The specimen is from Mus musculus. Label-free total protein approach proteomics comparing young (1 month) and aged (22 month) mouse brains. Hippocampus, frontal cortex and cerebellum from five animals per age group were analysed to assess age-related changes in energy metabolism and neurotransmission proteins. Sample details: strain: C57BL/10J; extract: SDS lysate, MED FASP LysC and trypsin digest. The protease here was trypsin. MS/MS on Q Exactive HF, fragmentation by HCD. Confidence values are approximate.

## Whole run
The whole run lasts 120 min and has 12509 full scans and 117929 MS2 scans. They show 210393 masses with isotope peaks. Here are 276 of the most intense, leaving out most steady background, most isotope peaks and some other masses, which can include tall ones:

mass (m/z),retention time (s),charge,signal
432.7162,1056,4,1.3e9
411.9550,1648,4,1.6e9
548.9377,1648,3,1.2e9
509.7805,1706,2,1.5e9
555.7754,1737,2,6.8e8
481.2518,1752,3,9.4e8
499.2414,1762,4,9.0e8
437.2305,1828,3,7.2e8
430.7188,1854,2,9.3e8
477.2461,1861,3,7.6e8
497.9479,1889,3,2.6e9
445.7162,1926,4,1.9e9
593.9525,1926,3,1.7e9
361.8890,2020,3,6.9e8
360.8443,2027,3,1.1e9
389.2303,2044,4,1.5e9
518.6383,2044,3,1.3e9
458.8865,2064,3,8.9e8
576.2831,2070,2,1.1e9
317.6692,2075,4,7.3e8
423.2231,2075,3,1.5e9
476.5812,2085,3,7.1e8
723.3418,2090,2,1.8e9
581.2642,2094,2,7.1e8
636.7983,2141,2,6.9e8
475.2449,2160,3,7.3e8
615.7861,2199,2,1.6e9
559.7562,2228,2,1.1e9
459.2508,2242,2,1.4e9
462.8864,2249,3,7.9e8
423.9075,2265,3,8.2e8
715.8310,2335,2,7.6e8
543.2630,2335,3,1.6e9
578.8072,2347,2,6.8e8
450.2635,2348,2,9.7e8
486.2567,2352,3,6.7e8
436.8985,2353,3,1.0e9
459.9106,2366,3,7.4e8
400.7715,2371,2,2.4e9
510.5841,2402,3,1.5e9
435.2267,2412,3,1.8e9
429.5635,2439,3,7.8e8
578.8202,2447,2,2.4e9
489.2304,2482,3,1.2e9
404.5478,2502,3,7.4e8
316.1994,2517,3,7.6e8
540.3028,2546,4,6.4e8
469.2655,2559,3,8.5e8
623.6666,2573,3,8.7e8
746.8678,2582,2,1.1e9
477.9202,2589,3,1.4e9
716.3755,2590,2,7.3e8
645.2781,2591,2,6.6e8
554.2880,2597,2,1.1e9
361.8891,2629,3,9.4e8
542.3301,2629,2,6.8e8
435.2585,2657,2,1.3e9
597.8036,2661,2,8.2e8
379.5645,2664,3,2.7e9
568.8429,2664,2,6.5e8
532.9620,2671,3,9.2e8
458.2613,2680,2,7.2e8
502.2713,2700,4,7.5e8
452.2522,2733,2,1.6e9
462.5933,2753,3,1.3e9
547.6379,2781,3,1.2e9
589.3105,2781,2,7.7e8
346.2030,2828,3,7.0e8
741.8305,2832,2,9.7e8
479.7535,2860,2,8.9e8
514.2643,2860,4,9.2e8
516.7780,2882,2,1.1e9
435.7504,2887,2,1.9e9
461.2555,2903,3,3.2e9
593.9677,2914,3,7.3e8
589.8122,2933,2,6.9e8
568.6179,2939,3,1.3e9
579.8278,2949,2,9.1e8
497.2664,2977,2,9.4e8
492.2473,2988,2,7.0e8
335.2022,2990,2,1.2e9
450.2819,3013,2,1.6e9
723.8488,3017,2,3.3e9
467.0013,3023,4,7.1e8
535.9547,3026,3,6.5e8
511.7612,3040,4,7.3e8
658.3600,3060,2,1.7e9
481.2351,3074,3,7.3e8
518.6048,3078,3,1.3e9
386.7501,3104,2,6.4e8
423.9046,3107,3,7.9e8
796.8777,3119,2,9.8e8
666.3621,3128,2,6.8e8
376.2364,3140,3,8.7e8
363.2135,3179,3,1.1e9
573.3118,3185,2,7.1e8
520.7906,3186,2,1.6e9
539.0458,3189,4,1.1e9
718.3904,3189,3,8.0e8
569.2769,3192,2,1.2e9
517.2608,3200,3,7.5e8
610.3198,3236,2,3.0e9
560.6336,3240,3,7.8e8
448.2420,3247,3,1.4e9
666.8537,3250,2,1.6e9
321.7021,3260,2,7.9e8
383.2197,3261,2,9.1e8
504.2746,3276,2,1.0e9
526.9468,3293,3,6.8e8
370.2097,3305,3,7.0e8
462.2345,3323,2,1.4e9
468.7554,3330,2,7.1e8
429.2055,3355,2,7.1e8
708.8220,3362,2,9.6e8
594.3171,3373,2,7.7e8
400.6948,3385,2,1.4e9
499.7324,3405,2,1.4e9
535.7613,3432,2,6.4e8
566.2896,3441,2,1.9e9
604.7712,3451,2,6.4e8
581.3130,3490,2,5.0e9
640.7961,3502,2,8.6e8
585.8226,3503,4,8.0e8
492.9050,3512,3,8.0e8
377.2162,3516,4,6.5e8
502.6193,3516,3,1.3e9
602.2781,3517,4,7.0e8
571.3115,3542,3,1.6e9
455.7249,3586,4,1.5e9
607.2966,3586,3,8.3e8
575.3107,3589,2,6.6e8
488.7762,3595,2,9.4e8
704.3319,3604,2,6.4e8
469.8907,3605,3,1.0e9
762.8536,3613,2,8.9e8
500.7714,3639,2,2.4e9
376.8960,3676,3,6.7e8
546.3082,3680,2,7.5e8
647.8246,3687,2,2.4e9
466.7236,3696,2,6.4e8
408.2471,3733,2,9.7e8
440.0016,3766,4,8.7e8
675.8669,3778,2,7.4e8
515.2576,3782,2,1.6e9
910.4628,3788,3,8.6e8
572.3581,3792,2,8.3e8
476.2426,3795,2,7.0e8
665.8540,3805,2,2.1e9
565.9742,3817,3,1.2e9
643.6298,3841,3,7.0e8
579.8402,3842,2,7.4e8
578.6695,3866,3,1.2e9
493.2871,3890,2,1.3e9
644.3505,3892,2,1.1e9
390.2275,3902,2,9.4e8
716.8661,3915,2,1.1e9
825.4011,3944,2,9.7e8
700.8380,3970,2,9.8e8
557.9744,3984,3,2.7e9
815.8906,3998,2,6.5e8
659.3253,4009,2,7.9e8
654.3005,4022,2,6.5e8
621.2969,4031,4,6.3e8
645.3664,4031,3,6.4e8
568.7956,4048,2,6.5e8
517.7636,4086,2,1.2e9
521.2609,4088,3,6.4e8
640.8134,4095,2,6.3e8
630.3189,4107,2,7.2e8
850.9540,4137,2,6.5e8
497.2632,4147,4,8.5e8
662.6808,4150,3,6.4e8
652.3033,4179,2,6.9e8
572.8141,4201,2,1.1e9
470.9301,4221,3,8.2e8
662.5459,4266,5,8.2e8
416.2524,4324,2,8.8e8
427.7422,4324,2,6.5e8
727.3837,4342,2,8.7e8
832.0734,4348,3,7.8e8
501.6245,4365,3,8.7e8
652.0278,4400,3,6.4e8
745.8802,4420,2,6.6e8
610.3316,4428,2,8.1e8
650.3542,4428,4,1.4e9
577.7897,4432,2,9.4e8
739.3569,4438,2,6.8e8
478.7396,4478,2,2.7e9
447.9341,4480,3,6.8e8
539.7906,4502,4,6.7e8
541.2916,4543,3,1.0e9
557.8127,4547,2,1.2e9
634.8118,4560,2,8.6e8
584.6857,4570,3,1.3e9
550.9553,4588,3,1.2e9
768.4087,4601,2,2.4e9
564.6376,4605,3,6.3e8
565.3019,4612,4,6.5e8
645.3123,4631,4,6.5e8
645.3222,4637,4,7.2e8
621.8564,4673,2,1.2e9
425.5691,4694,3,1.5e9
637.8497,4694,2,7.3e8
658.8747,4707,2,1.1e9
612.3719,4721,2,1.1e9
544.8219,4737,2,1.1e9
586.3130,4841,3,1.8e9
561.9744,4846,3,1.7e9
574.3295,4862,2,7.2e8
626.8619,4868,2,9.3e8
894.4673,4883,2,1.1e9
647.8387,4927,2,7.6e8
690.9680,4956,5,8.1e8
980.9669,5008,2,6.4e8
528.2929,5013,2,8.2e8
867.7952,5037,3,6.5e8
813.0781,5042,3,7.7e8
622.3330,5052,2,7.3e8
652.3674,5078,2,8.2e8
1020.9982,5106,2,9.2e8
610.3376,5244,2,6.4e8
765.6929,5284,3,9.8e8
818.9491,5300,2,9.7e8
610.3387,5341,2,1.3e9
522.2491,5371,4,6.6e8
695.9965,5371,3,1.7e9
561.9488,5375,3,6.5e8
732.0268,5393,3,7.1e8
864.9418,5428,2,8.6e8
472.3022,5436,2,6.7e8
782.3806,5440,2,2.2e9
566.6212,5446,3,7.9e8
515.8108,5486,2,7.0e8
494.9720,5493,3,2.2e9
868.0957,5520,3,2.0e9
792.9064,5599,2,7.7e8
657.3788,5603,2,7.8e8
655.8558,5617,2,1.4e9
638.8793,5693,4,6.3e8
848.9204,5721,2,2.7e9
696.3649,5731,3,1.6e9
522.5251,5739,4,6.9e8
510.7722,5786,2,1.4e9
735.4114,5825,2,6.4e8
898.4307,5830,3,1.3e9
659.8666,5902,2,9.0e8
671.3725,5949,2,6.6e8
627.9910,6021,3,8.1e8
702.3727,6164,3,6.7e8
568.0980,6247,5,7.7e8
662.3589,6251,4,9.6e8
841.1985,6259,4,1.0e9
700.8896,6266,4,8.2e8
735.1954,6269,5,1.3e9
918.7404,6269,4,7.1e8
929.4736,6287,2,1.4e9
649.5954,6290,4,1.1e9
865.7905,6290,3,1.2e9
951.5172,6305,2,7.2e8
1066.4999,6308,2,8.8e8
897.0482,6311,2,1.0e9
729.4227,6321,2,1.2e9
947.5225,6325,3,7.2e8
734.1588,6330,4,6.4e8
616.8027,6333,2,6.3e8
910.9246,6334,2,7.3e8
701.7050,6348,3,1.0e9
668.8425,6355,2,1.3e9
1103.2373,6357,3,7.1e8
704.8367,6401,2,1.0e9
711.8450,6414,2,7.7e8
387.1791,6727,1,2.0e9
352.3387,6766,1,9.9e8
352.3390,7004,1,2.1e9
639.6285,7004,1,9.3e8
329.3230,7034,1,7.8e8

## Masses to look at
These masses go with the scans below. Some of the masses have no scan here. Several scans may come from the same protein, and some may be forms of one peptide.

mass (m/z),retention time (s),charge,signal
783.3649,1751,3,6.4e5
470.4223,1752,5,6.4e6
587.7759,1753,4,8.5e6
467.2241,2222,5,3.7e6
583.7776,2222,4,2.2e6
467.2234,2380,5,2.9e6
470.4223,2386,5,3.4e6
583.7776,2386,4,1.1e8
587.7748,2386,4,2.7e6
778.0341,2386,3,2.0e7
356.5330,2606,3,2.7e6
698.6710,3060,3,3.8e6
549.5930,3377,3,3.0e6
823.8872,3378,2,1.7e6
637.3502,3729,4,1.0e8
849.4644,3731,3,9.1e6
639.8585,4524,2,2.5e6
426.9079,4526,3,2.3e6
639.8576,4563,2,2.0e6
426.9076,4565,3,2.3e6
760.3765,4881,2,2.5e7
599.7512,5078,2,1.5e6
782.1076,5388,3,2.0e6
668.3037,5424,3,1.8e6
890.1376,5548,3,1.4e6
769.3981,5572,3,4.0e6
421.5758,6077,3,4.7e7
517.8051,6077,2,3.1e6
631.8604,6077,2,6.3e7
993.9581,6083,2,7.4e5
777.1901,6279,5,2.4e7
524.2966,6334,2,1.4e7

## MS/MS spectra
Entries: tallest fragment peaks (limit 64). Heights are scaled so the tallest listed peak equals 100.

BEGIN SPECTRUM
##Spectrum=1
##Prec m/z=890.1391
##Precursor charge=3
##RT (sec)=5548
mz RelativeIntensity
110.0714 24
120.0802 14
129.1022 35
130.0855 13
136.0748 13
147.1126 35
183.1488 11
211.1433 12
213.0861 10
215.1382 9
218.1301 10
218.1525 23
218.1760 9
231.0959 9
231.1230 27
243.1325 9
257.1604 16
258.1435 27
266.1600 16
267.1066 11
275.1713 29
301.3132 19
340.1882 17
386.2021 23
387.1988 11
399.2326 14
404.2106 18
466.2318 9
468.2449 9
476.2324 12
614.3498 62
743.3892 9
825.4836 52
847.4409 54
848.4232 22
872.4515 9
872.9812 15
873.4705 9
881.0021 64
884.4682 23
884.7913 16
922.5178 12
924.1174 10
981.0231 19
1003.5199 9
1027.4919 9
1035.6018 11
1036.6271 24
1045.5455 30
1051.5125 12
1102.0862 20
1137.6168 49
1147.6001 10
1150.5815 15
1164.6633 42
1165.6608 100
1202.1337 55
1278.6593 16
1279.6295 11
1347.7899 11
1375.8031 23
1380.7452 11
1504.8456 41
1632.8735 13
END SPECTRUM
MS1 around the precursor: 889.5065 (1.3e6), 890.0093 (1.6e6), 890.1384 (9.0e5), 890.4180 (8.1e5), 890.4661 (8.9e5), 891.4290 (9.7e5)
Best match: KHEAIETDIAAYEERVQAVVAVAR (confidence 90%)
Source protein: Spectrin beta chain, non-erythrocytic 1 (Sptbn1, Q62261)
Peak annotations: 110.0714 [imm H], 136.0748 [imm Y], 266.1600 [b2], 399.2326 [y4-17], 466.2318 [b4], 847.4409 [y23^3], 872.9812 [y16^2], 884.4682 [precursor-17^3], 981.0231 [y18^2], 1045.5455 [y19^2], 1102.0862 [y20^2], 1137.6168 [y21^2], 1202.1337 [y22^2]
Probable second peptide in the scan: EIRPALELLEPIEQK [z=2] - 147.1126 [y1], 243.1325 [b2], 275.1713 [y2], 404.2106 [y3], 614.3498 [y5], 743.3892 [y6], 1164.6633 [b10]

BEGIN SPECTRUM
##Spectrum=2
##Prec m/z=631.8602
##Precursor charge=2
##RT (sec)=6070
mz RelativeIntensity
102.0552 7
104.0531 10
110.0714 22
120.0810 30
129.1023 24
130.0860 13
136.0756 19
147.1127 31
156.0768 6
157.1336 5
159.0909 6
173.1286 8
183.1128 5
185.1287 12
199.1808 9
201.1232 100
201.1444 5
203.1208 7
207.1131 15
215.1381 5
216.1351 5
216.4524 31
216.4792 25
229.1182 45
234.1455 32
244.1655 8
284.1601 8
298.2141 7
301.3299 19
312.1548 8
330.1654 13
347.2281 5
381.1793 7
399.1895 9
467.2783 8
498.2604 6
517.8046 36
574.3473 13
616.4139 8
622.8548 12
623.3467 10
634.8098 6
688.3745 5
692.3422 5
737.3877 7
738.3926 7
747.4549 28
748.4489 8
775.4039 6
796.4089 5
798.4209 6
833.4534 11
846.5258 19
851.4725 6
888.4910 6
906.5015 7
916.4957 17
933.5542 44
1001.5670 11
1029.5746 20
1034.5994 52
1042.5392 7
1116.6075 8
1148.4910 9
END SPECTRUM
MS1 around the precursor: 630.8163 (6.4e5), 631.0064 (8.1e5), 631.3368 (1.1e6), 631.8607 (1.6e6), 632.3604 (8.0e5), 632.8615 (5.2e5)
Best match: DLTSVMRLLSK (confidence 99%)
Source protein: Spectrin beta chain, non-erythrocytic 1 (Sptbn1, Q62261)
Peak annotations: 104.0531 [imm M], 129.1023 [y1-18], 130.0860 [y1-17], 147.1127 [y1], 201.1232 [a2], 215.1381 [internal LT], 216.1351 [y2-18], 229.1182 [b2], 234.1455 [y2], 312.1548 [b3-18], 330.1654 [b3], 347.2281 [y3], 399.1895 [b4-18], 467.2783 [y8^2], 498.2604 [b5-18], 517.8046 [y9^2], 574.3473 [y10^2], 616.4139 [y5], 622.8548 [precursor-18^2], 623.3467 [precursor-17^2], 747.4549 [y6], 846.5258 [y7], 888.4910 [a8], 916.4957 [b8], 933.5542 [y8], 1029.5746 [b9], 1034.5994 [y9], 1116.6075 [b10]

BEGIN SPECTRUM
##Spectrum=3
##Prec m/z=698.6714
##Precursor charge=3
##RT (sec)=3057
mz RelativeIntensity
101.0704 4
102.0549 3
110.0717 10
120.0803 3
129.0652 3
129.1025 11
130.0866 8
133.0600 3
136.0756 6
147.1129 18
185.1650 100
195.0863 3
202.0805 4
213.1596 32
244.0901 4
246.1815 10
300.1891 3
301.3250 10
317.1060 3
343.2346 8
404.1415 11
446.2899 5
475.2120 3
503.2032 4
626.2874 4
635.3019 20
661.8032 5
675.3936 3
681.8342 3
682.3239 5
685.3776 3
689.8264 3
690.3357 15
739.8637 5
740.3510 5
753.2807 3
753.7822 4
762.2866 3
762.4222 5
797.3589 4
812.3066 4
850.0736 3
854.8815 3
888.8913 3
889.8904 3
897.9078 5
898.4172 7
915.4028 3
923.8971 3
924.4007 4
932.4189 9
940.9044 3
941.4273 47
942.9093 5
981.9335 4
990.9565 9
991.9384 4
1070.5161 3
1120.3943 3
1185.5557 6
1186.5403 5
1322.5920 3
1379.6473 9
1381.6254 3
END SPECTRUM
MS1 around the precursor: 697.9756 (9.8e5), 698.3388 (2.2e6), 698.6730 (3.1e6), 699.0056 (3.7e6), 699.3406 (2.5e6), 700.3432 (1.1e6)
Best match: not identified

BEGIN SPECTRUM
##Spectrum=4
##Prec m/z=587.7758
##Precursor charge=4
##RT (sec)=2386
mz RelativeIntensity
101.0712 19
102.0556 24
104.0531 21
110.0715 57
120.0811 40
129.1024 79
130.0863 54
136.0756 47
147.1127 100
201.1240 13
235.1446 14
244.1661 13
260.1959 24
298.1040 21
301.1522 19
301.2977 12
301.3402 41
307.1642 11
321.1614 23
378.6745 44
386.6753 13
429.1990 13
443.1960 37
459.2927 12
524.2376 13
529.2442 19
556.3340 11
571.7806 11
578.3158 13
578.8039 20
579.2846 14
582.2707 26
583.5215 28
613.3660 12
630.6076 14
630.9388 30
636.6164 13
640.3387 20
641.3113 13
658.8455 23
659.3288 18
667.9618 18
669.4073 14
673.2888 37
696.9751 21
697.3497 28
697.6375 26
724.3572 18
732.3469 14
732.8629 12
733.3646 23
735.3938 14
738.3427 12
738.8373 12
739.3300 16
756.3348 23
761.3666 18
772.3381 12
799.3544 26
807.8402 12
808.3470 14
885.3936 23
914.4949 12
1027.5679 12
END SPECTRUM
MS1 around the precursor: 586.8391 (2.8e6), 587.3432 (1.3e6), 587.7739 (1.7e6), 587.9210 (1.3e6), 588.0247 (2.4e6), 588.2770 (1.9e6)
Best match: HRAFEDEM(ox)SGRSGHFEQAIK (confidence 90%)
Source protein: Spectrin beta chain, non-erythrocytic 1 (Sptbn1, Q62261)
Peak annotations: 101.0712 [imm Q], 102.0556 [imm E], 104.0531 [imm M], 110.0715 [imm H], 120.0811 [imm F], 129.1024 [y1-18], 130.0863 [y1-17], 147.1127 [y1], 260.1959 [y2], 321.1614 [b5^2], 378.6745 [b6^2], 443.1960 [b7^2], 459.2927 [y4], 571.7806 [precursor-64^4], 583.5215 [precursor-17^4], 630.6076 [b16^3], 630.9388 [b16^3 isotope], 641.3113 [b5], 658.8455 [y12^2], 673.2888 [b17^3], 696.9751 [b18^3], 732.3469 [y13^2], 735.3938 [y6], 738.3427 [b6-18], 739.3300 [b6-17], 756.3348 [b6], 885.3936 [b7]

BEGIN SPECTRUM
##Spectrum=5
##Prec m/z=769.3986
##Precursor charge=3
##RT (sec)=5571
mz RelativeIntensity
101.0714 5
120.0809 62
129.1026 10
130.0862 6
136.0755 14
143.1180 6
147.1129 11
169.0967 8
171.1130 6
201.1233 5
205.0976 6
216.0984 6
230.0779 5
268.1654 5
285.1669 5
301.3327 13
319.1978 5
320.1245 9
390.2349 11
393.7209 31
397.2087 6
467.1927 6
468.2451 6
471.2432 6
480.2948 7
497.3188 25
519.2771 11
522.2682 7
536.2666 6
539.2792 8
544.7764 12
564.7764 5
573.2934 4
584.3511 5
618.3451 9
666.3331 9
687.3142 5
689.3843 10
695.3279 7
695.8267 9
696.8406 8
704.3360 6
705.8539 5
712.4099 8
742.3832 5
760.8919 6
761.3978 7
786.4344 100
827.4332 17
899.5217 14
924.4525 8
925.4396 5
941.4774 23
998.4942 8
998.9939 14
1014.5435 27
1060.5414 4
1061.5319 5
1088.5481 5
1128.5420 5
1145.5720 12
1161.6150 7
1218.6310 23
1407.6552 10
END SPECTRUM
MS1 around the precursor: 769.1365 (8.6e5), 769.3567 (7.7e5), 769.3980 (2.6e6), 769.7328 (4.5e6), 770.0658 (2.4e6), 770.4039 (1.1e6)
Best match: QRLVSQDNFGFDLPAVEAATK (confidence 99%)
Source protein: Spectrin beta chain, non-erythrocytic 1 (Sptbn1, Q62261)
Peak annotations: 101.0714 [a1], 120.0809 [imm F], 129.1026 [y1-18], 130.0862 [y1-17], 143.1180 [internal AV-28], 147.1129 [y1], 169.0967 [internal PA], 171.1130 [internal AV], 205.0976 [internal FG], 216.0984 [internal SQ], 230.0779 [internal DN], 268.1654 [internal PAV], 285.1669 [b2], 319.1978 [y3], 320.1245 [internal GFD], 390.2349 [y4], 393.7209 [y8^2], 397.2087 [internal DLPA], 467.1927 [internal FGFD], 468.2451 [internal PAVEA], 471.2432 [b8^2], 480.2948 [b4-17], 497.3188 [b4], 519.2771 [y5], 536.2666 [b9-17^2], 539.2792 [internal PAVEAA], 544.7764 [b9^2], 564.7764 [b10-17^2], 573.2934 [b10^2], 584.3511 [b5], 618.3451 [y6], 689.3843 [y7], 695.3279 [b12-18^2], 695.8267 [b12-17^2], 704.3360 [b12^2], 712.4099 [b6], 786.4344 [y8], 827.4332 [b7], 899.5217 [y9], 924.4525 [b8-17], 941.4774 [b8], 1014.5435 [y10], 1088.5481 [b9], 1128.5420 [b10-17], 1145.5720 [b10], 1161.6150 [y11], 1218.6310 [y12], 1407.6552 [b12]

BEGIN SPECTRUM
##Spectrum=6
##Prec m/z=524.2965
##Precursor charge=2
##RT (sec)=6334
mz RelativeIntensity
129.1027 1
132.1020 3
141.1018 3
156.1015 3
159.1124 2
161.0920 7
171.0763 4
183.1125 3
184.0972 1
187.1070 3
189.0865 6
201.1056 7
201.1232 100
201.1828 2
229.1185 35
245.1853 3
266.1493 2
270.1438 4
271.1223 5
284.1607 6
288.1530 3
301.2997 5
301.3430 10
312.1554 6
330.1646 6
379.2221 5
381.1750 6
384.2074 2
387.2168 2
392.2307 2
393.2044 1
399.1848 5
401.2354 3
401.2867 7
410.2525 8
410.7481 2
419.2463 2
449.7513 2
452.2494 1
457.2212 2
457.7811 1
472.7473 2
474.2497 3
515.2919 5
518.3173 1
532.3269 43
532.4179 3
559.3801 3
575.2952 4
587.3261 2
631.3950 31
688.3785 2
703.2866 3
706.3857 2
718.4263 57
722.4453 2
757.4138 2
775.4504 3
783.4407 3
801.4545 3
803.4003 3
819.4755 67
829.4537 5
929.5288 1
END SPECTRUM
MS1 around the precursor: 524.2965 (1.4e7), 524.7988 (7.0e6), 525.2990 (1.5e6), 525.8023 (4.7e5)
Against scan 2, the neutral mass is about 215.13 Da lighter. The peaks in common include scan 2's b2 and b3. Moved by the same mass: scan 2's y3 to 132.1020 (y1 here), y5 to 401.2867 (y3 here), y6 to 532.3269 (y4 here), y7 to 631.3950 (y5 here), y8 to 718.4263 (y6 here).
Best match: DLTSVMRLL (confidence 99%)
Source protein: Spectrin beta chain, non-erythrocytic 1 (Sptbn1, Q62261)
Peak annotations: 132.1020 [y1], 159.1124 [internal SV-28], 161.0920 [internal TS-28], 171.0763 [internal TS-18], 187.1070 [internal SV], 189.0865 [internal TS], 201.1232 [a2], 229.1185 [b2], 245.1853 [y2], 270.1438 [internal TSV-18], 288.1530 [internal TSV], 312.1554 [b3-18], 330.1646 [b3], 387.2168 [internal VMR], 393.2044 [b7-18^2], 399.1848 [b4-18], 401.2354 [y7-18^2], 401.2867 [y3], 457.7811 [y8-18^2], 474.2497 [internal SVMR], 515.2919 [precursor-18^2], 532.3269 [y4], 631.3950 [y5], 718.4263 [y6], 803.4003 [b7], 819.4755 [y7]

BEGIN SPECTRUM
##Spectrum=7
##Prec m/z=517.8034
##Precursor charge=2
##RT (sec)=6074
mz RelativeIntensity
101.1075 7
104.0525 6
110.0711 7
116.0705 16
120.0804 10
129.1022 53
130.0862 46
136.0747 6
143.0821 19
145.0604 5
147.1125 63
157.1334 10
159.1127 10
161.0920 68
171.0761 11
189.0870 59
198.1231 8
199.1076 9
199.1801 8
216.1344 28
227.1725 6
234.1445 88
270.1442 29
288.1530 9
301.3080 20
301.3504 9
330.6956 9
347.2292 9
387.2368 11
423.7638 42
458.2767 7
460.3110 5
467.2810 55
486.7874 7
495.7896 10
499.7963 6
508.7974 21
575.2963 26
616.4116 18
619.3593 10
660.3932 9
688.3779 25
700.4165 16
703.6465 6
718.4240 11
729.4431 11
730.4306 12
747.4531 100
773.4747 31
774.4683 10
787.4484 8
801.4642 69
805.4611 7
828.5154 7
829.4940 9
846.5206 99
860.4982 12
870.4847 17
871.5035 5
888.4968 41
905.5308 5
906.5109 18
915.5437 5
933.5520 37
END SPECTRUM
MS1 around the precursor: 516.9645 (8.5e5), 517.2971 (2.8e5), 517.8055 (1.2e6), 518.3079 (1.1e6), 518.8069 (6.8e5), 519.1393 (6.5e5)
Relative to scan 2, the neutral mass is about 228.11 Da lighter. The two peak together, so the shorter may have broken off the longer in the ion source. Shared peaks include that scan's y1, y2, y3, y5, y6, y7, y8 and y8^2. Shifted by that mass: scan 2's b8 to 688.3779 (b6 here), b9 to 801.4642 (b7 here), b10 to 888.4968 (b8 here).
Best match: TSVMRLLSK (confidence 99%)
Source protein: Spectrin beta chain, non-erythrocytic 1 (Sptbn1, Q62261)
Peak annotations: 101.1075 [imm K], 104.0525 [imm M], 129.1022 [y1-18], 130.0862 [y1-17], 147.1125 [y1], 161.0920 [a2], 171.0761 [b2-18], 189.0870 [b2], 216.1344 [y2-18], 234.1445 [y2], 270.1442 [b3-18], 288.1530 [b3], 347.2292 [y3], 423.7638 [y7^2], 458.2767 [y8-18^2], 460.3110 [y4], 467.2810 [y8^2], 508.7974 [precursor-18^2], 575.2963 [b5], 616.4116 [y5], 688.3779 [b6], 729.4431 [y6-18], 730.4306 [y6-17], 747.4531 [y6], 801.4642 [b7], 828.5154 [y7-18], 829.4940 [y7-17], 846.5206 [y7], 860.4982 [a8], 870.4847 [b8-18], 888.4968 [b8], 915.5437 [y8-18], 933.5520 [y8]

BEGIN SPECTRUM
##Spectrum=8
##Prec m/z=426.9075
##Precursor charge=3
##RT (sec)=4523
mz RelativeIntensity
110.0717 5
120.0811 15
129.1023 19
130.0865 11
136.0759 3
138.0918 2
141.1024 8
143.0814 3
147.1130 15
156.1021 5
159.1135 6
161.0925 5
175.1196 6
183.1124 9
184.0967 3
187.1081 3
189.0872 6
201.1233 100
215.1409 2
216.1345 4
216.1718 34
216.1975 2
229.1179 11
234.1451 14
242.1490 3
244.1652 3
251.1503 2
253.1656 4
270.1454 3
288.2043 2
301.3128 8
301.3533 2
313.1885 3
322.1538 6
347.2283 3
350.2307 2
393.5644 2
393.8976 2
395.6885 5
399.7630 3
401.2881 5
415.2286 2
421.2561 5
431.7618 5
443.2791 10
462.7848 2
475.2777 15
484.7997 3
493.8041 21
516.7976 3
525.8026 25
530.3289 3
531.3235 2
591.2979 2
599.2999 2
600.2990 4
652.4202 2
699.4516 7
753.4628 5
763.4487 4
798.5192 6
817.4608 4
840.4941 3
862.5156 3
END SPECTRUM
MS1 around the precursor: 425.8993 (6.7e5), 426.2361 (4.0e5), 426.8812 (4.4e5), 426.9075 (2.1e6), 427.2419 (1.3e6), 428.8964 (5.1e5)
Against scan 2, the neutral mass is about 15.99 Da heavier. The peaks in common include that scan's b2, y1, y2 and y3. Shifted by that mass, divided by the ion's charge: scan 2's y6 to 763.4487, y7 to 862.5156, y8^2 to 475.2777, y9^2 to 525.8026.
Best match: DLTSVM(ox)RLLSK (confidence 99%)
Source protein: Spectrin beta chain, non-erythrocytic 1 (Sptbn1, Q62261)
Peak annotations: 129.1023 [y1-18], 130.0865 [y1-17], 147.1130 [y1], 159.1135 [internal SV-28], 161.0925 [internal TS-28], 187.1081 [internal SV], 189.0872 [internal TS], 201.1233 [a2], 215.1409 [internal LT], 216.1345 [y2-18], 229.1179 [b2], 234.1451 [y2], 347.2283 [y3], 399.7630 [y7-64^2], 431.7618 [y7^2], 443.2791 [y8-64^2], 475.2777 [y8^2], 493.8041 [y9-64^2], 516.7976 [y9-18^2], 525.8026 [y9^2], 599.2999 [b6-64], 699.4516 [y6-64], 763.4487 [y6], 798.5192 [y7-64], 862.5156 [y7]

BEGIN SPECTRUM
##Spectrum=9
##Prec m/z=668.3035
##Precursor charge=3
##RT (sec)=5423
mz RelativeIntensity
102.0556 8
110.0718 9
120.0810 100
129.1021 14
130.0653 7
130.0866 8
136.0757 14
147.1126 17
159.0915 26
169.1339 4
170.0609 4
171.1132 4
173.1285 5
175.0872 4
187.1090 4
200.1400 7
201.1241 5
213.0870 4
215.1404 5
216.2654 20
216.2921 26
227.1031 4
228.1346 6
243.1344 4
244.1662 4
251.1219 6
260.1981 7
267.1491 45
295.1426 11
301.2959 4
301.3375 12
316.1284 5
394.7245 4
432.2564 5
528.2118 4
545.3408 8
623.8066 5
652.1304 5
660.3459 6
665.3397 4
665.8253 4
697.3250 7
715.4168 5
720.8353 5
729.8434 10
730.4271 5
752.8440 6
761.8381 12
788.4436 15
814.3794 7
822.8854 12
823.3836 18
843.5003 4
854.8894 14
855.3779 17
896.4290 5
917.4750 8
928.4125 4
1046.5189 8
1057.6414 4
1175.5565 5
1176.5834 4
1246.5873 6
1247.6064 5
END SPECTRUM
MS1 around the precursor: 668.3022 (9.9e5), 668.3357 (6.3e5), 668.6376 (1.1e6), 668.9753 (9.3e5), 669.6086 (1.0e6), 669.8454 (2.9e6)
Best match: FFWEM(ox)AEEEGWIREK (confidence 99%)
Source protein: Spectrin beta chain, non-erythrocytic 1 (Sptbn1, Q62261)
Peak annotations: 102.0556 [imm E], 120.0810 [imm F], 129.1021 [y1-18], 130.0866 [y1-17], 147.1126 [y1], 159.0915 [imm W], 267.1491 [a2], 295.1426 [b2], 316.1284 [internal WE], 394.7245 [y6^2], 432.2564 [y3], 545.3408 [y4], 623.8066 [y10^2], 697.3250 [y11^2], 729.8434 [y12-64^2], 752.8440 [y12-18^2], 761.8381 [y12^2], 788.4436 [y6], 822.8854 [y13-64^2], 823.3836 [y13-64^2 isotope], 854.8894 [y13^2], 855.3779 [b13-18^2], 917.4750 [y7], 928.4125 [y14^2], 1046.5189 [y8], 1175.5565 [y9], 1246.5873 [y10]

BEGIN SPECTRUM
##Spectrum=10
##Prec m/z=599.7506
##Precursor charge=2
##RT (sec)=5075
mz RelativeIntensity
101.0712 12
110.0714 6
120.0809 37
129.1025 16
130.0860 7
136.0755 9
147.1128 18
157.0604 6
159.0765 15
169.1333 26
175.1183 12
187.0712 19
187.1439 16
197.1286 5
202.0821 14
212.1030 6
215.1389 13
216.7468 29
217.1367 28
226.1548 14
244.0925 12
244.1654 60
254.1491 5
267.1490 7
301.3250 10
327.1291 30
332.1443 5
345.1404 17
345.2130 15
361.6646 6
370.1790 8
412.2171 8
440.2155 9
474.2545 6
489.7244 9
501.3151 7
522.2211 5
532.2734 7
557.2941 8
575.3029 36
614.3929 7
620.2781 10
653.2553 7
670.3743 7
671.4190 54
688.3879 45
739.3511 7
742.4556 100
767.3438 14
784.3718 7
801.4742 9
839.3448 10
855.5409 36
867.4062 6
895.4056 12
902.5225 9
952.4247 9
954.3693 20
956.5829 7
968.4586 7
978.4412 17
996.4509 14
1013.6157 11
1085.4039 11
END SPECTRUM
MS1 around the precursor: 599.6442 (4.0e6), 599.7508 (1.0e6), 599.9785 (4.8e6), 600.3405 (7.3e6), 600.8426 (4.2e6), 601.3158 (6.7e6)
Best match: IMDWMDEMK (confidence 90%)
Source protein: Spectrin beta chain, non-erythrocytic 1 (Sptbn1, Q62261)
Peak annotations: 129.1025 [y1-18], 130.0860 [y1-17], 147.1128 [y1], 217.1367 [a2], 327.1291 [y5^2], 522.2211 [y4], 653.2553 [y5], 839.3448 [y6], 954.3693 [y7], 1085.4039 [y8]

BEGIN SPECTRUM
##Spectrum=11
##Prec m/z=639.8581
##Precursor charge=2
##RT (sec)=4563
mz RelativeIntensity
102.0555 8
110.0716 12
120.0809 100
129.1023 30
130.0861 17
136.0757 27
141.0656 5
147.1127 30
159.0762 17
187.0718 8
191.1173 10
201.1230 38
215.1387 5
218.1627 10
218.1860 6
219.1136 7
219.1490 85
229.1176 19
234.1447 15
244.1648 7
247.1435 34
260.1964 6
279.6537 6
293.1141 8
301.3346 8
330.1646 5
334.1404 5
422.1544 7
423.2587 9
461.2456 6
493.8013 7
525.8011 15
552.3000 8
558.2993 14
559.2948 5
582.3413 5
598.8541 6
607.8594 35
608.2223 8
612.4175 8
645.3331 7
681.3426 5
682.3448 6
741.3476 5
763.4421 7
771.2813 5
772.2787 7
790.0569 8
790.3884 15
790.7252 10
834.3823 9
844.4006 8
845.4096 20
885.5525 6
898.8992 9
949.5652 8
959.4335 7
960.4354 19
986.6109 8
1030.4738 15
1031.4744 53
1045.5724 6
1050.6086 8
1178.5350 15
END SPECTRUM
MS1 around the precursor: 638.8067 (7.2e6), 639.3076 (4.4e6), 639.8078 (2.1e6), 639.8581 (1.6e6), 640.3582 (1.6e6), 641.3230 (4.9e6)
Same neutral mass as scan 8, in a different charge state. Shared peaks include scan 8's b2, y1, y2, y6 and y9^2.
Best match: DLTSVM(ox)RLLSK (confidence 99%)
Source protein: Spectrin beta chain, non-erythrocytic 1 (Sptbn1, Q62261)
Peak annotations: 129.1023 [y1-18], 130.0861 [y1-17], 147.1127 [y1], 201.1230 [a2], 229.1176 [b2], 234.1447 [y2], 330.1646 [b3], 334.1404 [internal SVM(ox)], 493.8013 [y9-64^2], 525.8011 [y9^2], 558.2993 [b10-17^2], 582.3413 [y10^2], 607.8594 [precursor-64^2], 763.4421 [y6], 885.5525 [y8-64], 949.5652 [y8], 1045.5724 [b9], 1050.6086 [y9]
Probable second peptide in the scan: VFADYEEYIK [z=2] - 247.1435 [b2], 260.1964 [y2], 423.2587 [y3], 552.3000 [y4], 681.3426 [y5], 959.4335 [y7], 1030.4738 [y8]

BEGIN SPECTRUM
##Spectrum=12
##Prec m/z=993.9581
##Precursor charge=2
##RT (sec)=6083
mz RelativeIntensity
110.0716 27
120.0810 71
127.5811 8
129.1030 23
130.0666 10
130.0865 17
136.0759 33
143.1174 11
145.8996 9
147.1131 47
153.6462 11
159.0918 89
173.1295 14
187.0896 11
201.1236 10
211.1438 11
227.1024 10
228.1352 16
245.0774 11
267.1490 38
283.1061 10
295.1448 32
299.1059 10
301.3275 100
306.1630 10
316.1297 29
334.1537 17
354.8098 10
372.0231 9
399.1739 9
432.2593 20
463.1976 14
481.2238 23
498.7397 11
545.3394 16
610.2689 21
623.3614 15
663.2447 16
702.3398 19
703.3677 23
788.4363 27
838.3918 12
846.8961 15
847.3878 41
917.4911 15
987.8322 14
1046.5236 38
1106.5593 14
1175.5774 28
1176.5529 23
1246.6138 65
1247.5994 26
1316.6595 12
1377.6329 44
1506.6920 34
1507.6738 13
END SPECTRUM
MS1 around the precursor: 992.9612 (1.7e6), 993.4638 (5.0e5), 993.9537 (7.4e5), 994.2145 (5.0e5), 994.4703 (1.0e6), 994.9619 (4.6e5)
Compared with scan 9, this peptide measures about 15.99 Da lighter. Recurring here: scan 9's y1, y3, y4, y6, y7, y8, y9 and y10. Shifted by that mass, divided by the ion's charge: that scan's y13^2 to 846.8961.
Best match: FFWEMAEEEGWIREK (confidence 99%)
Source protein: Spectrin beta chain, non-erythrocytic 1 (Sptbn1, Q62261)
Peak annotations: 120.0810 [imm F], 129.1030 [y1-18], 130.0865 [y1-17], 147.1131 [y1], 159.0918 [imm W], 267.1490 [a2], 295.1448 [b2], 306.1630 [internal FW-28], 316.1297 [internal WE], 334.1537 [internal FW], 432.2593 [y3], 463.1976 [internal FWE], 481.2238 [b3], 545.3394 [y4], 610.2689 [b4], 788.4363 [y6], 846.8961 [y13^2], 847.3878 [b13-18^2], 917.4911 [y7], 1046.5236 [y8], 1175.5774 [y9], 1246.6138 [y10], 1377.6329 [y11], 1506.6920 [y12]

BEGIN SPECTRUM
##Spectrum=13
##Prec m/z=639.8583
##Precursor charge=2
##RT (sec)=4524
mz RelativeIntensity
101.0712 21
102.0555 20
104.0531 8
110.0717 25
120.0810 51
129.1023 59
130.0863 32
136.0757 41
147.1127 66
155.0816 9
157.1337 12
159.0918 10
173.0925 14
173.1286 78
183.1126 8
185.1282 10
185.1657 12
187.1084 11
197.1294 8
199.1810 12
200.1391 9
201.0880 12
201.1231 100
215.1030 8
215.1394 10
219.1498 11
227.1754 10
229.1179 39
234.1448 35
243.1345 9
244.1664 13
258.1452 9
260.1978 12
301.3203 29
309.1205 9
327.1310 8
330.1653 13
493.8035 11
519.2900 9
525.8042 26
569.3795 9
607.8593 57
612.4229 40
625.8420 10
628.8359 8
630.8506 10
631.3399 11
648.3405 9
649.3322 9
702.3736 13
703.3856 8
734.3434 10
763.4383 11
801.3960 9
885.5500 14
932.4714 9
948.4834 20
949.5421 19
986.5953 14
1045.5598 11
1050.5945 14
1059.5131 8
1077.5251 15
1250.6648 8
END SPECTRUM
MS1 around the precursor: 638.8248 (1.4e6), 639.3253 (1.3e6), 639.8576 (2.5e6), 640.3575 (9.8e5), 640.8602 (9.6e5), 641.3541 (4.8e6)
Same precursor as scan 11. Shared peaks include that scan's b2, b3, b9, y1, y2, y6, y9 and y9^2.
Best match: DLTSVM(ox)RLLSK (confidence 99%)
Source protein: Spectrin beta chain, non-erythrocytic 1 (Sptbn1, Q62261)
Peak annotations: 104.0531 [imm M], 129.1023 [y1-18], 130.0863 [y1-17], 147.1127 [y1], 201.1231 [a2], 229.1179 [b2], 234.1448 [y2], 330.1653 [b3], 493.8035 [y9-64^2], 525.8042 [y9^2], 607.8593 [precursor-64^2], 630.8506 [precursor-18^2], 631.3399 [precursor-17^2], 763.4383 [y6], 801.3960 [b7-18], 885.5500 [y8-64], 932.4714 [b8], 949.5421 [y8], 986.5953 [y9-64], 1045.5598 [b9], 1050.5945 [y9]

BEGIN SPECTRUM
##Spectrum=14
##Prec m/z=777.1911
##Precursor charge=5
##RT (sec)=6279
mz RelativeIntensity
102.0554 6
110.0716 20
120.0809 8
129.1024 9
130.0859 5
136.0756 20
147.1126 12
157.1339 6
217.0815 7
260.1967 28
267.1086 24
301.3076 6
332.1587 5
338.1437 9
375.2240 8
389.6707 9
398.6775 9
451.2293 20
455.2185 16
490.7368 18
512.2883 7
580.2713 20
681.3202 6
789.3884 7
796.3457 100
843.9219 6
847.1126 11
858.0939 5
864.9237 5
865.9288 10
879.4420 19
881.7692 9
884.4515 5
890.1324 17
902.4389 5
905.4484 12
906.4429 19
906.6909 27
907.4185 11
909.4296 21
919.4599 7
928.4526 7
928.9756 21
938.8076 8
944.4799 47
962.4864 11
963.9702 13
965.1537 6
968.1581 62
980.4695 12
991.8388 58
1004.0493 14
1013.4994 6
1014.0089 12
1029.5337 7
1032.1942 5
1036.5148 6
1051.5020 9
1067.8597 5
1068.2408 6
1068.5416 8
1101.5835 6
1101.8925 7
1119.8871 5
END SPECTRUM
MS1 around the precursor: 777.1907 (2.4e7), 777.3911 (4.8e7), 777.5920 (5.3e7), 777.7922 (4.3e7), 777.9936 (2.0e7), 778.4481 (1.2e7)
Best match: HEAIETDIAAYEERVQAVVAVARELEAENYHDIK (confidence 99%)
Source protein: Spectrin beta chain, non-erythrocytic 1 (Sptbn1, Q62261)
Peak annotations: 102.0554 [imm E], 110.0716 [imm H], 129.1024 [y1-18], 130.0859 [y1-17], 136.0756 [imm Y], 147.1126 [y1], 217.0815 [internal TD], 260.1967 [y2], 267.1086 [b2], 332.1587 [b6-18^2], 338.1437 [b3], 375.2240 [y3], 389.6707 [b7-18^2], 398.6775 [b7^2], 451.2293 [b4], 455.2185 [b8^2], 490.7368 [b9^2], 580.2713 [b5], 681.3202 [b6], 789.3884 [y6], 796.3457 [b7], 843.9219 [y14^2], 847.1126 [y22^3], 879.4420 [y15^2], 884.4515 [b24^3], 890.1324 [y23^3], 909.4296 [b8], 928.4526 [b16^2], 928.9756 [y16^2], 944.4799 [y24^3], 963.9702 [b17^2], 965.1537 [b26^3], 968.1581 [y25^3], 980.4695 [b9], 991.8388 [y26^3], 1013.4994 [b18^2], 1014.0089 [b18^2 isotope], 1029.5337 [y27^3], 1051.5020 [b10]

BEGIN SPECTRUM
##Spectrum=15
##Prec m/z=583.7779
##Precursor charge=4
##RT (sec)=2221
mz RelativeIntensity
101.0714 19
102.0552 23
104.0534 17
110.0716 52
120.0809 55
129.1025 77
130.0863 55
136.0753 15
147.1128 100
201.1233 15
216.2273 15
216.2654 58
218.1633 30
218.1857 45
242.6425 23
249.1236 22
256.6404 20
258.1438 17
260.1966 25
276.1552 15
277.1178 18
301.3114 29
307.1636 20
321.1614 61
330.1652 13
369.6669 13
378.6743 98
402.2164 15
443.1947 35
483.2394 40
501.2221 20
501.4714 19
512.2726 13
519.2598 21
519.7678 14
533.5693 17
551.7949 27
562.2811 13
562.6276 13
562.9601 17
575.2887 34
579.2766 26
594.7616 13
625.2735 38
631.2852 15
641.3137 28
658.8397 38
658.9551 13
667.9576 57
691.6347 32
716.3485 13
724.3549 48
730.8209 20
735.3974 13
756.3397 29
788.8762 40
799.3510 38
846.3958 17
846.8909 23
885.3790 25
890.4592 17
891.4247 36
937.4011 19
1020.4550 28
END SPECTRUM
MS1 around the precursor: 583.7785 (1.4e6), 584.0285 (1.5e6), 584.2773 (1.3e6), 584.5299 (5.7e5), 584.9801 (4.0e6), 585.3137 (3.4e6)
Compared with scan 4, the neutral mass is about 15.99 Da lighter. Recurring here: that scan's b6, b6^2, b7, b7^2, y1, y2, y6 and y12^2. Moved by the same mass, divided by the ion's charge: scan 4's b16^3 to 625.2735, b17^3 to 667.9576, b18^3 to 691.6347, y13^2 to 724.3549.
Best match: HRAFEDEMSGRSGHFEQAIK (confidence 99%)
Source protein: Spectrin beta chain, non-erythrocytic 1 (Sptbn1, Q62261)
Peak annotations: 101.0714 [imm Q], 102.0552 [imm E], 104.0534 [imm M], 110.0716 [imm H], 120.0809 [imm F], 129.1025 [y1-18], 130.0863 [y1-17], 147.1128 [y1], 249.1236 [internal FE-28], 256.6404 [b4^2], 260.1966 [y2], 276.1552 [b2-18], 277.1178 [internal FE], 321.1614 [b5^2], 369.6669 [b6-18^2], 378.6743 [b6^2], 443.1947 [b7^2], 483.2394 [y13^3], 512.2726 [b4], 579.2766 [precursor-18^4], 625.2735 [b16^3], 641.3137 [b5], 658.8397 [y12^2], 667.9576 [b17^3], 691.6347 [b18^3], 724.3549 [y13^2], 730.8209 [b13^2], 735.3974 [y6], 756.3397 [b6], 788.8762 [y14^2], 799.3510 [b14^2], 846.3958 [y15^2], 846.8909 [y15^2 isotope], 885.3790 [b7], 937.4011 [b16^2]

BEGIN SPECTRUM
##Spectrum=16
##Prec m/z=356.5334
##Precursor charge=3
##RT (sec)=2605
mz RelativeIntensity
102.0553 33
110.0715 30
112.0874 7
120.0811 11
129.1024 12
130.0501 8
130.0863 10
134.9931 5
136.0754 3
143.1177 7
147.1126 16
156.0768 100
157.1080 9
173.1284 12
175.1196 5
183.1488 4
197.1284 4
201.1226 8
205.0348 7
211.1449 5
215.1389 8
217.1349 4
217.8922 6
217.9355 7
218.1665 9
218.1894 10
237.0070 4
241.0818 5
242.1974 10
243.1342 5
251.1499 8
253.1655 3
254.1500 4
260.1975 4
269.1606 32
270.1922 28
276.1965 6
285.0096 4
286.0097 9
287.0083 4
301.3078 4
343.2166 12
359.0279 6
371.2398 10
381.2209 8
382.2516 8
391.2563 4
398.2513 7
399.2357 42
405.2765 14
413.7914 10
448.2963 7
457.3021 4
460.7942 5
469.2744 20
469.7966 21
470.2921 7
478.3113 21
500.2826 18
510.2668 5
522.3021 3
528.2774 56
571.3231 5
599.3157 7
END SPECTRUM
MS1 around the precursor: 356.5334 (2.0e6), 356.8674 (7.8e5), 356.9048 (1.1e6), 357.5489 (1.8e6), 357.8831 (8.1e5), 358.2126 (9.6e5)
Best match: RLEEASLLH (confidence 99%)
Source protein: Spectrin beta chain, non-erythrocytic 1 (Sptbn1, Q62261)
Peak annotations: 102.0553 [imm E], 110.0715 [imm H], 112.0874 [imm R-17], 156.0768 [y1], 173.1284 [internal SL-28], 201.1226 [internal SL], 215.1389 [internal LE-28], 242.1974 [a2], 243.1342 [internal LE], 251.1499 [y2-18], 253.1655 [b2-17], 269.1606 [y2], 270.1922 [b2], 371.2398 [a3], 381.2209 [b3-18], 399.2357 [b3], 469.2744 [y4], 500.2826 [a4], 510.2668 [b4-18], 522.3021 [y5-18], 528.2774 [b4], 571.3231 [a5], 599.3157 [b5]

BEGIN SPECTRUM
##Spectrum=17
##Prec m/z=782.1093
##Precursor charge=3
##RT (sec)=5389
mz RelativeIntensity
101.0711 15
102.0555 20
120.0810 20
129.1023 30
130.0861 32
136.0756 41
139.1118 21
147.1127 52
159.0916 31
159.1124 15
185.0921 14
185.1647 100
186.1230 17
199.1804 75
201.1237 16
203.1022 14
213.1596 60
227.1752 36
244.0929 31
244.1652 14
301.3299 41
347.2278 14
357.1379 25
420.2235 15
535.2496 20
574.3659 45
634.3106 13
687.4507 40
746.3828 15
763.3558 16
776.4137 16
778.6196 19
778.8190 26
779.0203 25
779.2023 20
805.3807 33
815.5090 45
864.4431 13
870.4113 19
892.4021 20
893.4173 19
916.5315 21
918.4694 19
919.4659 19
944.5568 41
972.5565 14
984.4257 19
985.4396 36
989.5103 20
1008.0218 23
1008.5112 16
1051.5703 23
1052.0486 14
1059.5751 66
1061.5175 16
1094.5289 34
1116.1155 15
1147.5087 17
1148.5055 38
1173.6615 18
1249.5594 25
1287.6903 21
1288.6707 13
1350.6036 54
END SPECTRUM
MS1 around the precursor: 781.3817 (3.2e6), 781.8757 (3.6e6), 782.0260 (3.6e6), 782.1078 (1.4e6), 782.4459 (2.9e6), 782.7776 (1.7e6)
Best match: IIYIREQWANLEQLSAIRK (confidence 99%)
Source protein: Spectrin beta chain, non-erythrocytic 1 (Sptbn1, Q62261)
Peak annotations: 101.0711 [imm Q], 102.0555 [imm E], 129.1023 [y1-18], 130.0861 [y1-17], 136.0756 [imm Y], 147.1127 [y1], 159.0916 [imm W], 199.1804 [a2], 227.1752 [b2], 574.3659 [y5], 687.4507 [y6], 815.5090 [y7], 916.5315 [b7], 944.5568 [y8], 1059.5751 [y17^2], 1116.1155 [y18^2], 1287.6903 [b10]
Probable second peptide in the scan: DYRQLELACETQEEVDSWK [z=3] - 420.2235 [y3], 535.2496 [y4], 805.3807 [b6], 892.4021 [y7], 918.4694 [b7], 989.5103 [b8]

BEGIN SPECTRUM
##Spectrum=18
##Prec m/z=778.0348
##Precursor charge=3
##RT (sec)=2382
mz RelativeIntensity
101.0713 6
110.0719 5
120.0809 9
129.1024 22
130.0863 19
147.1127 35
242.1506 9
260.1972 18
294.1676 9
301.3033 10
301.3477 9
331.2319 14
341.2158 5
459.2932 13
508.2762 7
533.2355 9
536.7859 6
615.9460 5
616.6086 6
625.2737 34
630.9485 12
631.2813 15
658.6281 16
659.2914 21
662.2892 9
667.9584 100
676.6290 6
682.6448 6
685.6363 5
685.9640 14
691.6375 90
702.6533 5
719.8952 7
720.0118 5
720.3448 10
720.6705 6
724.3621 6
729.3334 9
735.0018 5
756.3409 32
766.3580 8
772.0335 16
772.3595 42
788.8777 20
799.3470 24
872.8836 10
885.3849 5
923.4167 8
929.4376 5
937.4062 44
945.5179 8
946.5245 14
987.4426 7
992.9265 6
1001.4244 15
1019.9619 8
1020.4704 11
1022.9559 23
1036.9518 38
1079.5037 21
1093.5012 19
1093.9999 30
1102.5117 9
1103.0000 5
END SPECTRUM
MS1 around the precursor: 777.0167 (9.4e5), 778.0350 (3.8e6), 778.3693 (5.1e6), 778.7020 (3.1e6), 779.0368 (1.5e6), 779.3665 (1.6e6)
The same neutral mass as scan 15, in a different charge state, but 3 min later. The peaks in common include that scan's b6, b7, b14^2, b16^2, y1, y2, y13^2 and y14^2.
Best match: HRAFEDEMSGRSGHFEQAIK (confidence 90%)
Source protein: Spectrin beta chain, non-erythrocytic 1 (Sptbn1, Q62261)
Peak annotations: 101.0713 [imm Q], 110.0719 [imm H], 120.0809 [imm F], 129.1024 [y1-18], 130.0863 [y1-17], 147.1127 [y1], 260.1972 [y2], 294.1676 [b2], 331.2319 [y3], 459.2932 [y4], 724.3621 [y13^2], 756.3409 [b6], 772.0335 [precursor-18^3], 772.3595 [precursor-17^3], 788.8777 [y14^2], 799.3470 [b14^2], 872.8836 [b15^2], 885.3849 [b7], 937.4062 [b16^2], 992.9265 [b17-17^2], 1001.4244 [b17^2], 1019.9619 [y18^2], 1020.4704 [y18^2 isotope], 1036.9518 [b18^2], 1093.5012 [b19^2], 1093.9999 [b19^2 isotope]

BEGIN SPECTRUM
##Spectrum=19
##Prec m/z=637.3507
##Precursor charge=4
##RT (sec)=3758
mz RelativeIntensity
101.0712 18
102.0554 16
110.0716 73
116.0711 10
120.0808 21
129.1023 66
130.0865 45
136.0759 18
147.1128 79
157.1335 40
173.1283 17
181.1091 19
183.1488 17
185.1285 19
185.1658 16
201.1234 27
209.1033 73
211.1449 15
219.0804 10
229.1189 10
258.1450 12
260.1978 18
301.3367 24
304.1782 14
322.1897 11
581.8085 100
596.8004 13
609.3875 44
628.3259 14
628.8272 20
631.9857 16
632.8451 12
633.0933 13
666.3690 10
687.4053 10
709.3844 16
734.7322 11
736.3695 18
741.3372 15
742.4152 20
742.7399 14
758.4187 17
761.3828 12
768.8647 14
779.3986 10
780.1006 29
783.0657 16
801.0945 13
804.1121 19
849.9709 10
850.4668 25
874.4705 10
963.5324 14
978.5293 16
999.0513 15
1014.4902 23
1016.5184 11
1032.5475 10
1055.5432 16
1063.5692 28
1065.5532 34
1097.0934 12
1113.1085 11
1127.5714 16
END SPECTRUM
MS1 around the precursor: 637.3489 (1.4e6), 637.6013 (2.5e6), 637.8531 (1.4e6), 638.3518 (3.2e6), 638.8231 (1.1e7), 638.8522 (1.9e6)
Best match: HALVEADIAIQAERVRGVNASAQK (confidence 90%)
Source protein: Spectrin beta chain, non-erythrocytic 1 (Sptbn1, Q62261)
Peak annotations: 101.0712 [imm Q], 102.0554 [imm E], 110.0716 [imm H], 129.1023 [y1-18], 130.0865 [y1-17], 147.1128 [y1], 181.1091 [a2], 209.1033 [b2], 258.1450 [y2-17], 304.1782 [b3-18], 322.1897 [b3], 632.8451 [precursor-18^4], 633.0933 [precursor-17^4], 666.3690 [y19^3], 709.3844 [y20^3], 736.3695 [b7], 742.4152 [y21^3], 780.1006 [y22^3], 963.5324 [y18^2], 999.0513 [y19^2], 1063.5692 [y20^2], 1113.1085 [y21^2]

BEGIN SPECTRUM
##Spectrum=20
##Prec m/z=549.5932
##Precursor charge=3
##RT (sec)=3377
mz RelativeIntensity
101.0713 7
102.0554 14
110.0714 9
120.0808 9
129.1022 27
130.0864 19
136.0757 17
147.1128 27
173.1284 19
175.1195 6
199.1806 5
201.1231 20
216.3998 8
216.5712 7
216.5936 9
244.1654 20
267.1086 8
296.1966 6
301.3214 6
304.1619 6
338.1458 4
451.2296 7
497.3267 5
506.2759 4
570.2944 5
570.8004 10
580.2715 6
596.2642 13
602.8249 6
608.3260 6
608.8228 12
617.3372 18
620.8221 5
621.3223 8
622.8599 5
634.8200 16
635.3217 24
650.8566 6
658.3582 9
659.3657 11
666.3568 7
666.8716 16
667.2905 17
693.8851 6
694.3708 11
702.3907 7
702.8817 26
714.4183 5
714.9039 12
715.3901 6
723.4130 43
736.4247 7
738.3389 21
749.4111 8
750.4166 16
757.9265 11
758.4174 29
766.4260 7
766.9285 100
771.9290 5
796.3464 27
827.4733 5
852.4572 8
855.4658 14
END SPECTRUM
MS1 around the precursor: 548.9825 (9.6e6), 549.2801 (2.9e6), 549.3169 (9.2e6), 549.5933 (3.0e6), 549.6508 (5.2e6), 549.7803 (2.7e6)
Compared with scan 14, this peptide measures about 2235.16 Da lighter. Shared peaks include that scan's b2, b3, b4, b5 and b7.
Best match: HEAIETDIAAYEER (confidence 90%)
Source protein: Spectrin beta chain, non-erythrocytic 1 (Sptbn1, Q62261)
Peak annotations: 102.0554 [imm E], 110.0714 [imm H], 136.0757 [imm Y], 175.1195 [y1], 267.1086 [b2], 304.1619 [y2], 338.1458 [b3], 451.2296 [b4], 580.2715 [b5], 596.2642 [y4], 738.3389 [y6], 796.3464 [b7]

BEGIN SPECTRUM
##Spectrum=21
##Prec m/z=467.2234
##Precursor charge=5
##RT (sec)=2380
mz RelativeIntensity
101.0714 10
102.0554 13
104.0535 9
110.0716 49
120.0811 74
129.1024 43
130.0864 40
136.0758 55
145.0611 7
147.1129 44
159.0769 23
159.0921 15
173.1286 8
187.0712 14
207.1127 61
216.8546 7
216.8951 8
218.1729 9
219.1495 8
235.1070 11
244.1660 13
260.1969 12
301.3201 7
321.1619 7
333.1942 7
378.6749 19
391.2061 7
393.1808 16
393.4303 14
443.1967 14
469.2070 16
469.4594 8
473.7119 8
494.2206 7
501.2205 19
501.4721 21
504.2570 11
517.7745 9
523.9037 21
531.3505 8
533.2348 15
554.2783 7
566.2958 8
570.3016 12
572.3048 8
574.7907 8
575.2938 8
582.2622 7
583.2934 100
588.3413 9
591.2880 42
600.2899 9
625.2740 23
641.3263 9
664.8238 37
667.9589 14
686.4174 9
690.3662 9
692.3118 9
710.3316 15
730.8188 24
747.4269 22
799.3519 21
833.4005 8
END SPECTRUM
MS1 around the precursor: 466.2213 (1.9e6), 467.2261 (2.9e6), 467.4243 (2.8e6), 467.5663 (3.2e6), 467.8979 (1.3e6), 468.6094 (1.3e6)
Same neutral mass as scan 15, at another charge, but 3 min later. Shared peaks include scan 15's b6^2, b7^2, b13^2, b14^2, b16^3, b17^3, y1 and y2.
Best match: HRAFEDEMSGRSGHFEQAIK (confidence 99%)
Source protein: Spectrin beta chain, non-erythrocytic 1 (Sptbn1, Q62261)
Peak annotations: 101.0714 [imm Q], 102.0554 [imm E], 104.0535 [imm M], 110.0716 [imm H], 120.0811 [imm F], 129.1024 [y1-18], 130.0864 [y1-17], 147.1129 [y1], 260.1969 [y2], 321.1619 [b5^2], 378.6749 [b6^2], 443.1967 [b7^2], 504.2570 [internal RAFE], 533.2348 [b14^3], 582.2622 [b15^3], 588.3413 [y5], 625.2740 [b16^3], 667.9589 [b17^3], 730.8188 [b13^2], 799.3519 [b14^2]

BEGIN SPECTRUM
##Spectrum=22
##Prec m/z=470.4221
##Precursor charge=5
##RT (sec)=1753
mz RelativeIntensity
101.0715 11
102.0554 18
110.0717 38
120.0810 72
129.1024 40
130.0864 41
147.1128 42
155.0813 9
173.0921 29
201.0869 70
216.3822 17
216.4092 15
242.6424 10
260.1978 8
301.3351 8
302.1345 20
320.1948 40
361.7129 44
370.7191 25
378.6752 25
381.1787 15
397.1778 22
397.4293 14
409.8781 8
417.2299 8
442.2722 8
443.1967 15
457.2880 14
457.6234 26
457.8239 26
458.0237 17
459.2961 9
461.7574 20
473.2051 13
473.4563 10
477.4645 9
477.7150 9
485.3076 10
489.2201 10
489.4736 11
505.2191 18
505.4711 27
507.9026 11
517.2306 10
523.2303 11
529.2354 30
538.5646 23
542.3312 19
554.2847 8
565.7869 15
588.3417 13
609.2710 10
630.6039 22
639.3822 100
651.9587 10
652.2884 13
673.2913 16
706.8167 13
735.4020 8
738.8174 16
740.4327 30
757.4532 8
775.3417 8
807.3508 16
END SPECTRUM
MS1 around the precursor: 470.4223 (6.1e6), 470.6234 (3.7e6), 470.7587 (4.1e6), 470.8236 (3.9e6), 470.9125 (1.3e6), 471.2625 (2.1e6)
The same neutral mass as scan 4, in a different charge state, but 11 min earlier. Shared peaks include scan 4's b6^2, b7^2, b16^3, b17^3, y1, y2, y4 and y6.
Best match: HRAFEDEM(ox)SGRSGHFEQAIK (confidence 90%)
Source protein: Spectrin beta chain, non-erythrocytic 1 (Sptbn1, Q62261)
Peak annotations: 101.0715 [imm Q], 102.0554 [imm E], 110.0717 [imm H], 120.0810 [imm F], 129.1024 [y1-18], 130.0864 [y1-17], 147.1128 [y1], 260.1978 [y2], 378.6752 [b6^2], 442.2722 [y4-17], 443.1967 [b7^2], 457.6234 [precursor-64^5], 457.8239 [precursor-64^5 isotope], 458.0237 [precursor-64^5 2nd isotope], 459.2961 [y4], 538.5646 [b14^3], 588.3417 [y5], 630.6039 [b16^3], 673.2913 [b17^3], 735.4020 [y6], 738.8174 [b13^2], 807.3508 [b14^2]
Probable second peptide in the scan: AETPGPQIK [z=2] - 201.0869 [b2], 302.1345 [b3], 485.3076 [y4], 542.3312 [y5], 639.3822 [y6], 740.4327 [y7]

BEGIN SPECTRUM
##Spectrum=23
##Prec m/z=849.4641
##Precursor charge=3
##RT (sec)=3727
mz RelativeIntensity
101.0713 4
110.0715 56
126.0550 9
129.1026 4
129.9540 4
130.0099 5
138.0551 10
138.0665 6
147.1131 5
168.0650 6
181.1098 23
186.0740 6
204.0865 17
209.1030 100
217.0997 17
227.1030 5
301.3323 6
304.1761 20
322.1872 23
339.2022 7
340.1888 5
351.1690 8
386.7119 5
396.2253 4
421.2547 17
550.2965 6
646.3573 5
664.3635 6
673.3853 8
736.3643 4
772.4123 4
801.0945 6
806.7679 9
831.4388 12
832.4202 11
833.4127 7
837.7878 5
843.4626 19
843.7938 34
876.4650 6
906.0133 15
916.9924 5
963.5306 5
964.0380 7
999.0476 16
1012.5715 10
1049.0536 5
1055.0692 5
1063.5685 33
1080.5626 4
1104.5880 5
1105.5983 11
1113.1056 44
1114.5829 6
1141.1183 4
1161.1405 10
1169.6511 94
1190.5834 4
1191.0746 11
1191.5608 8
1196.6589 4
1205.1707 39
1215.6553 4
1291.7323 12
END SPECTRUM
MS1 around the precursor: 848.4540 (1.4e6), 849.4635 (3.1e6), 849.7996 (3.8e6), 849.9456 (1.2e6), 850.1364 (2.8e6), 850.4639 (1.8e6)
Same neutral mass as scan 19, at another charge. The peaks in common include scan 19's b2, b3, b7, y1, y18^2, y19^2, y20^2 and y21^2.
Best match: HALVEADIAIQAERVRGVNASAQK (confidence 90%)
Source protein: Spectrin beta chain, non-erythrocytic 1 (Sptbn1, Q62261)
Peak annotations: 101.0713 [imm Q], 110.0715 [imm H], 129.1026 [y1-18], 147.1131 [y1], 181.1098 [a2], 209.1030 [b2], 304.1761 [b3-18], 322.1872 [b3], 421.2547 [b4], 550.2965 [b5], 736.3643 [b7], 831.4388 [b8-18], 843.4626 [precursor-18^3], 843.7938 [precursor-17^3], 906.0133 [y17^2], 963.5306 [y18^2], 964.0380 [y18^2 isotope], 999.0476 [y19^2], 1049.0536 [b20-17^2], 1055.0692 [y20-17^2], 1063.5685 [y20^2], 1104.5880 [y21-17^2], 1113.1056 [y21^2], 1161.1405 [y22-17^2], 1169.6511 [y22^2], 1196.6589 [y23-17^2], 1205.1707 [y23^2]

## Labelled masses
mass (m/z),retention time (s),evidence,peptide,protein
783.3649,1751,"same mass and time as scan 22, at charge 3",HRAFEDEM(ox)SGRSGHFEQAIK,Sptbn1
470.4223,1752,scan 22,HRAFEDEM(ox)SGRSGHFEQAIK,Sptbn1
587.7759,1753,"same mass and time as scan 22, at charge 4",HRAFEDEM(ox)SGRSGHFEQAIK,Sptbn1
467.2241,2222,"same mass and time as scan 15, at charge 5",HRAFEDEMSGRSGHFEQAIK,Sptbn1
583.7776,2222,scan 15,HRAFEDEMSGRSGHFEQAIK,Sptbn1
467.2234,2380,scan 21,HRAFEDEMSGRSGHFEQAIK,Sptbn1
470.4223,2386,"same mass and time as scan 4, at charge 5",HRAFEDEM(ox)SGRSGHFEQAIK,Sptbn1
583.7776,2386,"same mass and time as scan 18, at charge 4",HRAFEDEMSGRSGHFEQAIK,Sptbn1
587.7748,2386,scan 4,HRAFEDEM(ox)SGRSGHFEQAIK,Sptbn1
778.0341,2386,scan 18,HRAFEDEMSGRSGHFEQAIK,Sptbn1
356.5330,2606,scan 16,RLEEASLLH,Sptbn1
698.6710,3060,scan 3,unknown,-
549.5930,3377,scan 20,HEAIETDIAAYEER,Sptbn1
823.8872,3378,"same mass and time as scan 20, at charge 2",HEAIETDIAAYEER,Sptbn1
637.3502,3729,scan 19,HALVEADIAIQAERVRGVNASAQK,Sptbn1
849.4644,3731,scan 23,HALVEADIAIQAERVRGVNASAQK,Sptbn1
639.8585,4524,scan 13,DLTSVM(ox)RLLSK,Sptbn1
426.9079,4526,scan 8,DLTSVM(ox)RLLSK,Sptbn1
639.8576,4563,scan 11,DLTSVM(ox)RLLSK,Sptbn1
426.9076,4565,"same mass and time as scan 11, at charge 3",DLTSVM(ox)RLLSK,Sptbn1
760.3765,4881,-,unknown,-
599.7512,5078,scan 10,IMDWMDEMK,Sptbn1
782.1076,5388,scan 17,IIYIREQWANLEQLSAIRK,Sptbn1
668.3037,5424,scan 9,FFWEM(ox)AEEEGWIREK,Sptbn1
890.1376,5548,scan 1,KHEAIETDIAAYEERVQAVVAVAR,Sptbn1
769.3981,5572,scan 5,QRLVSQDNFGFDLPAVEAATK,Sptbn1
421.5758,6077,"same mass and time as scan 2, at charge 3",DLTSVMRLLSK,Sptbn1
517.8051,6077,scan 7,TSVMRLLSK,Sptbn1
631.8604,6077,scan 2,DLTSVMRLLSK,Sptbn1
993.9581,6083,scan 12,FFWEMAEEEGWIREK,Sptbn1
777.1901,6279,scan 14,HEAIETDIAAYEERVQAVVAVARELEAENYHDIK,Sptbn1
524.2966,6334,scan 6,DLTSVMRLL,Sptbn1

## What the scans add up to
- Scans 1, 2, 4, 5, 6, 7, 8, 9, 10, 11, 12, 13, 14, 15, 16, 17, 18, 19, 20, 21, 22 and 23: 13 peptides of Spectrin beta chain, non-erythrocytic 1 (Sptbn1, Q62261). These scans cover residues 442-497, 540-548, 570-593, 643-657, 669-699, 719-737 and 739-747 of its 2363 residues.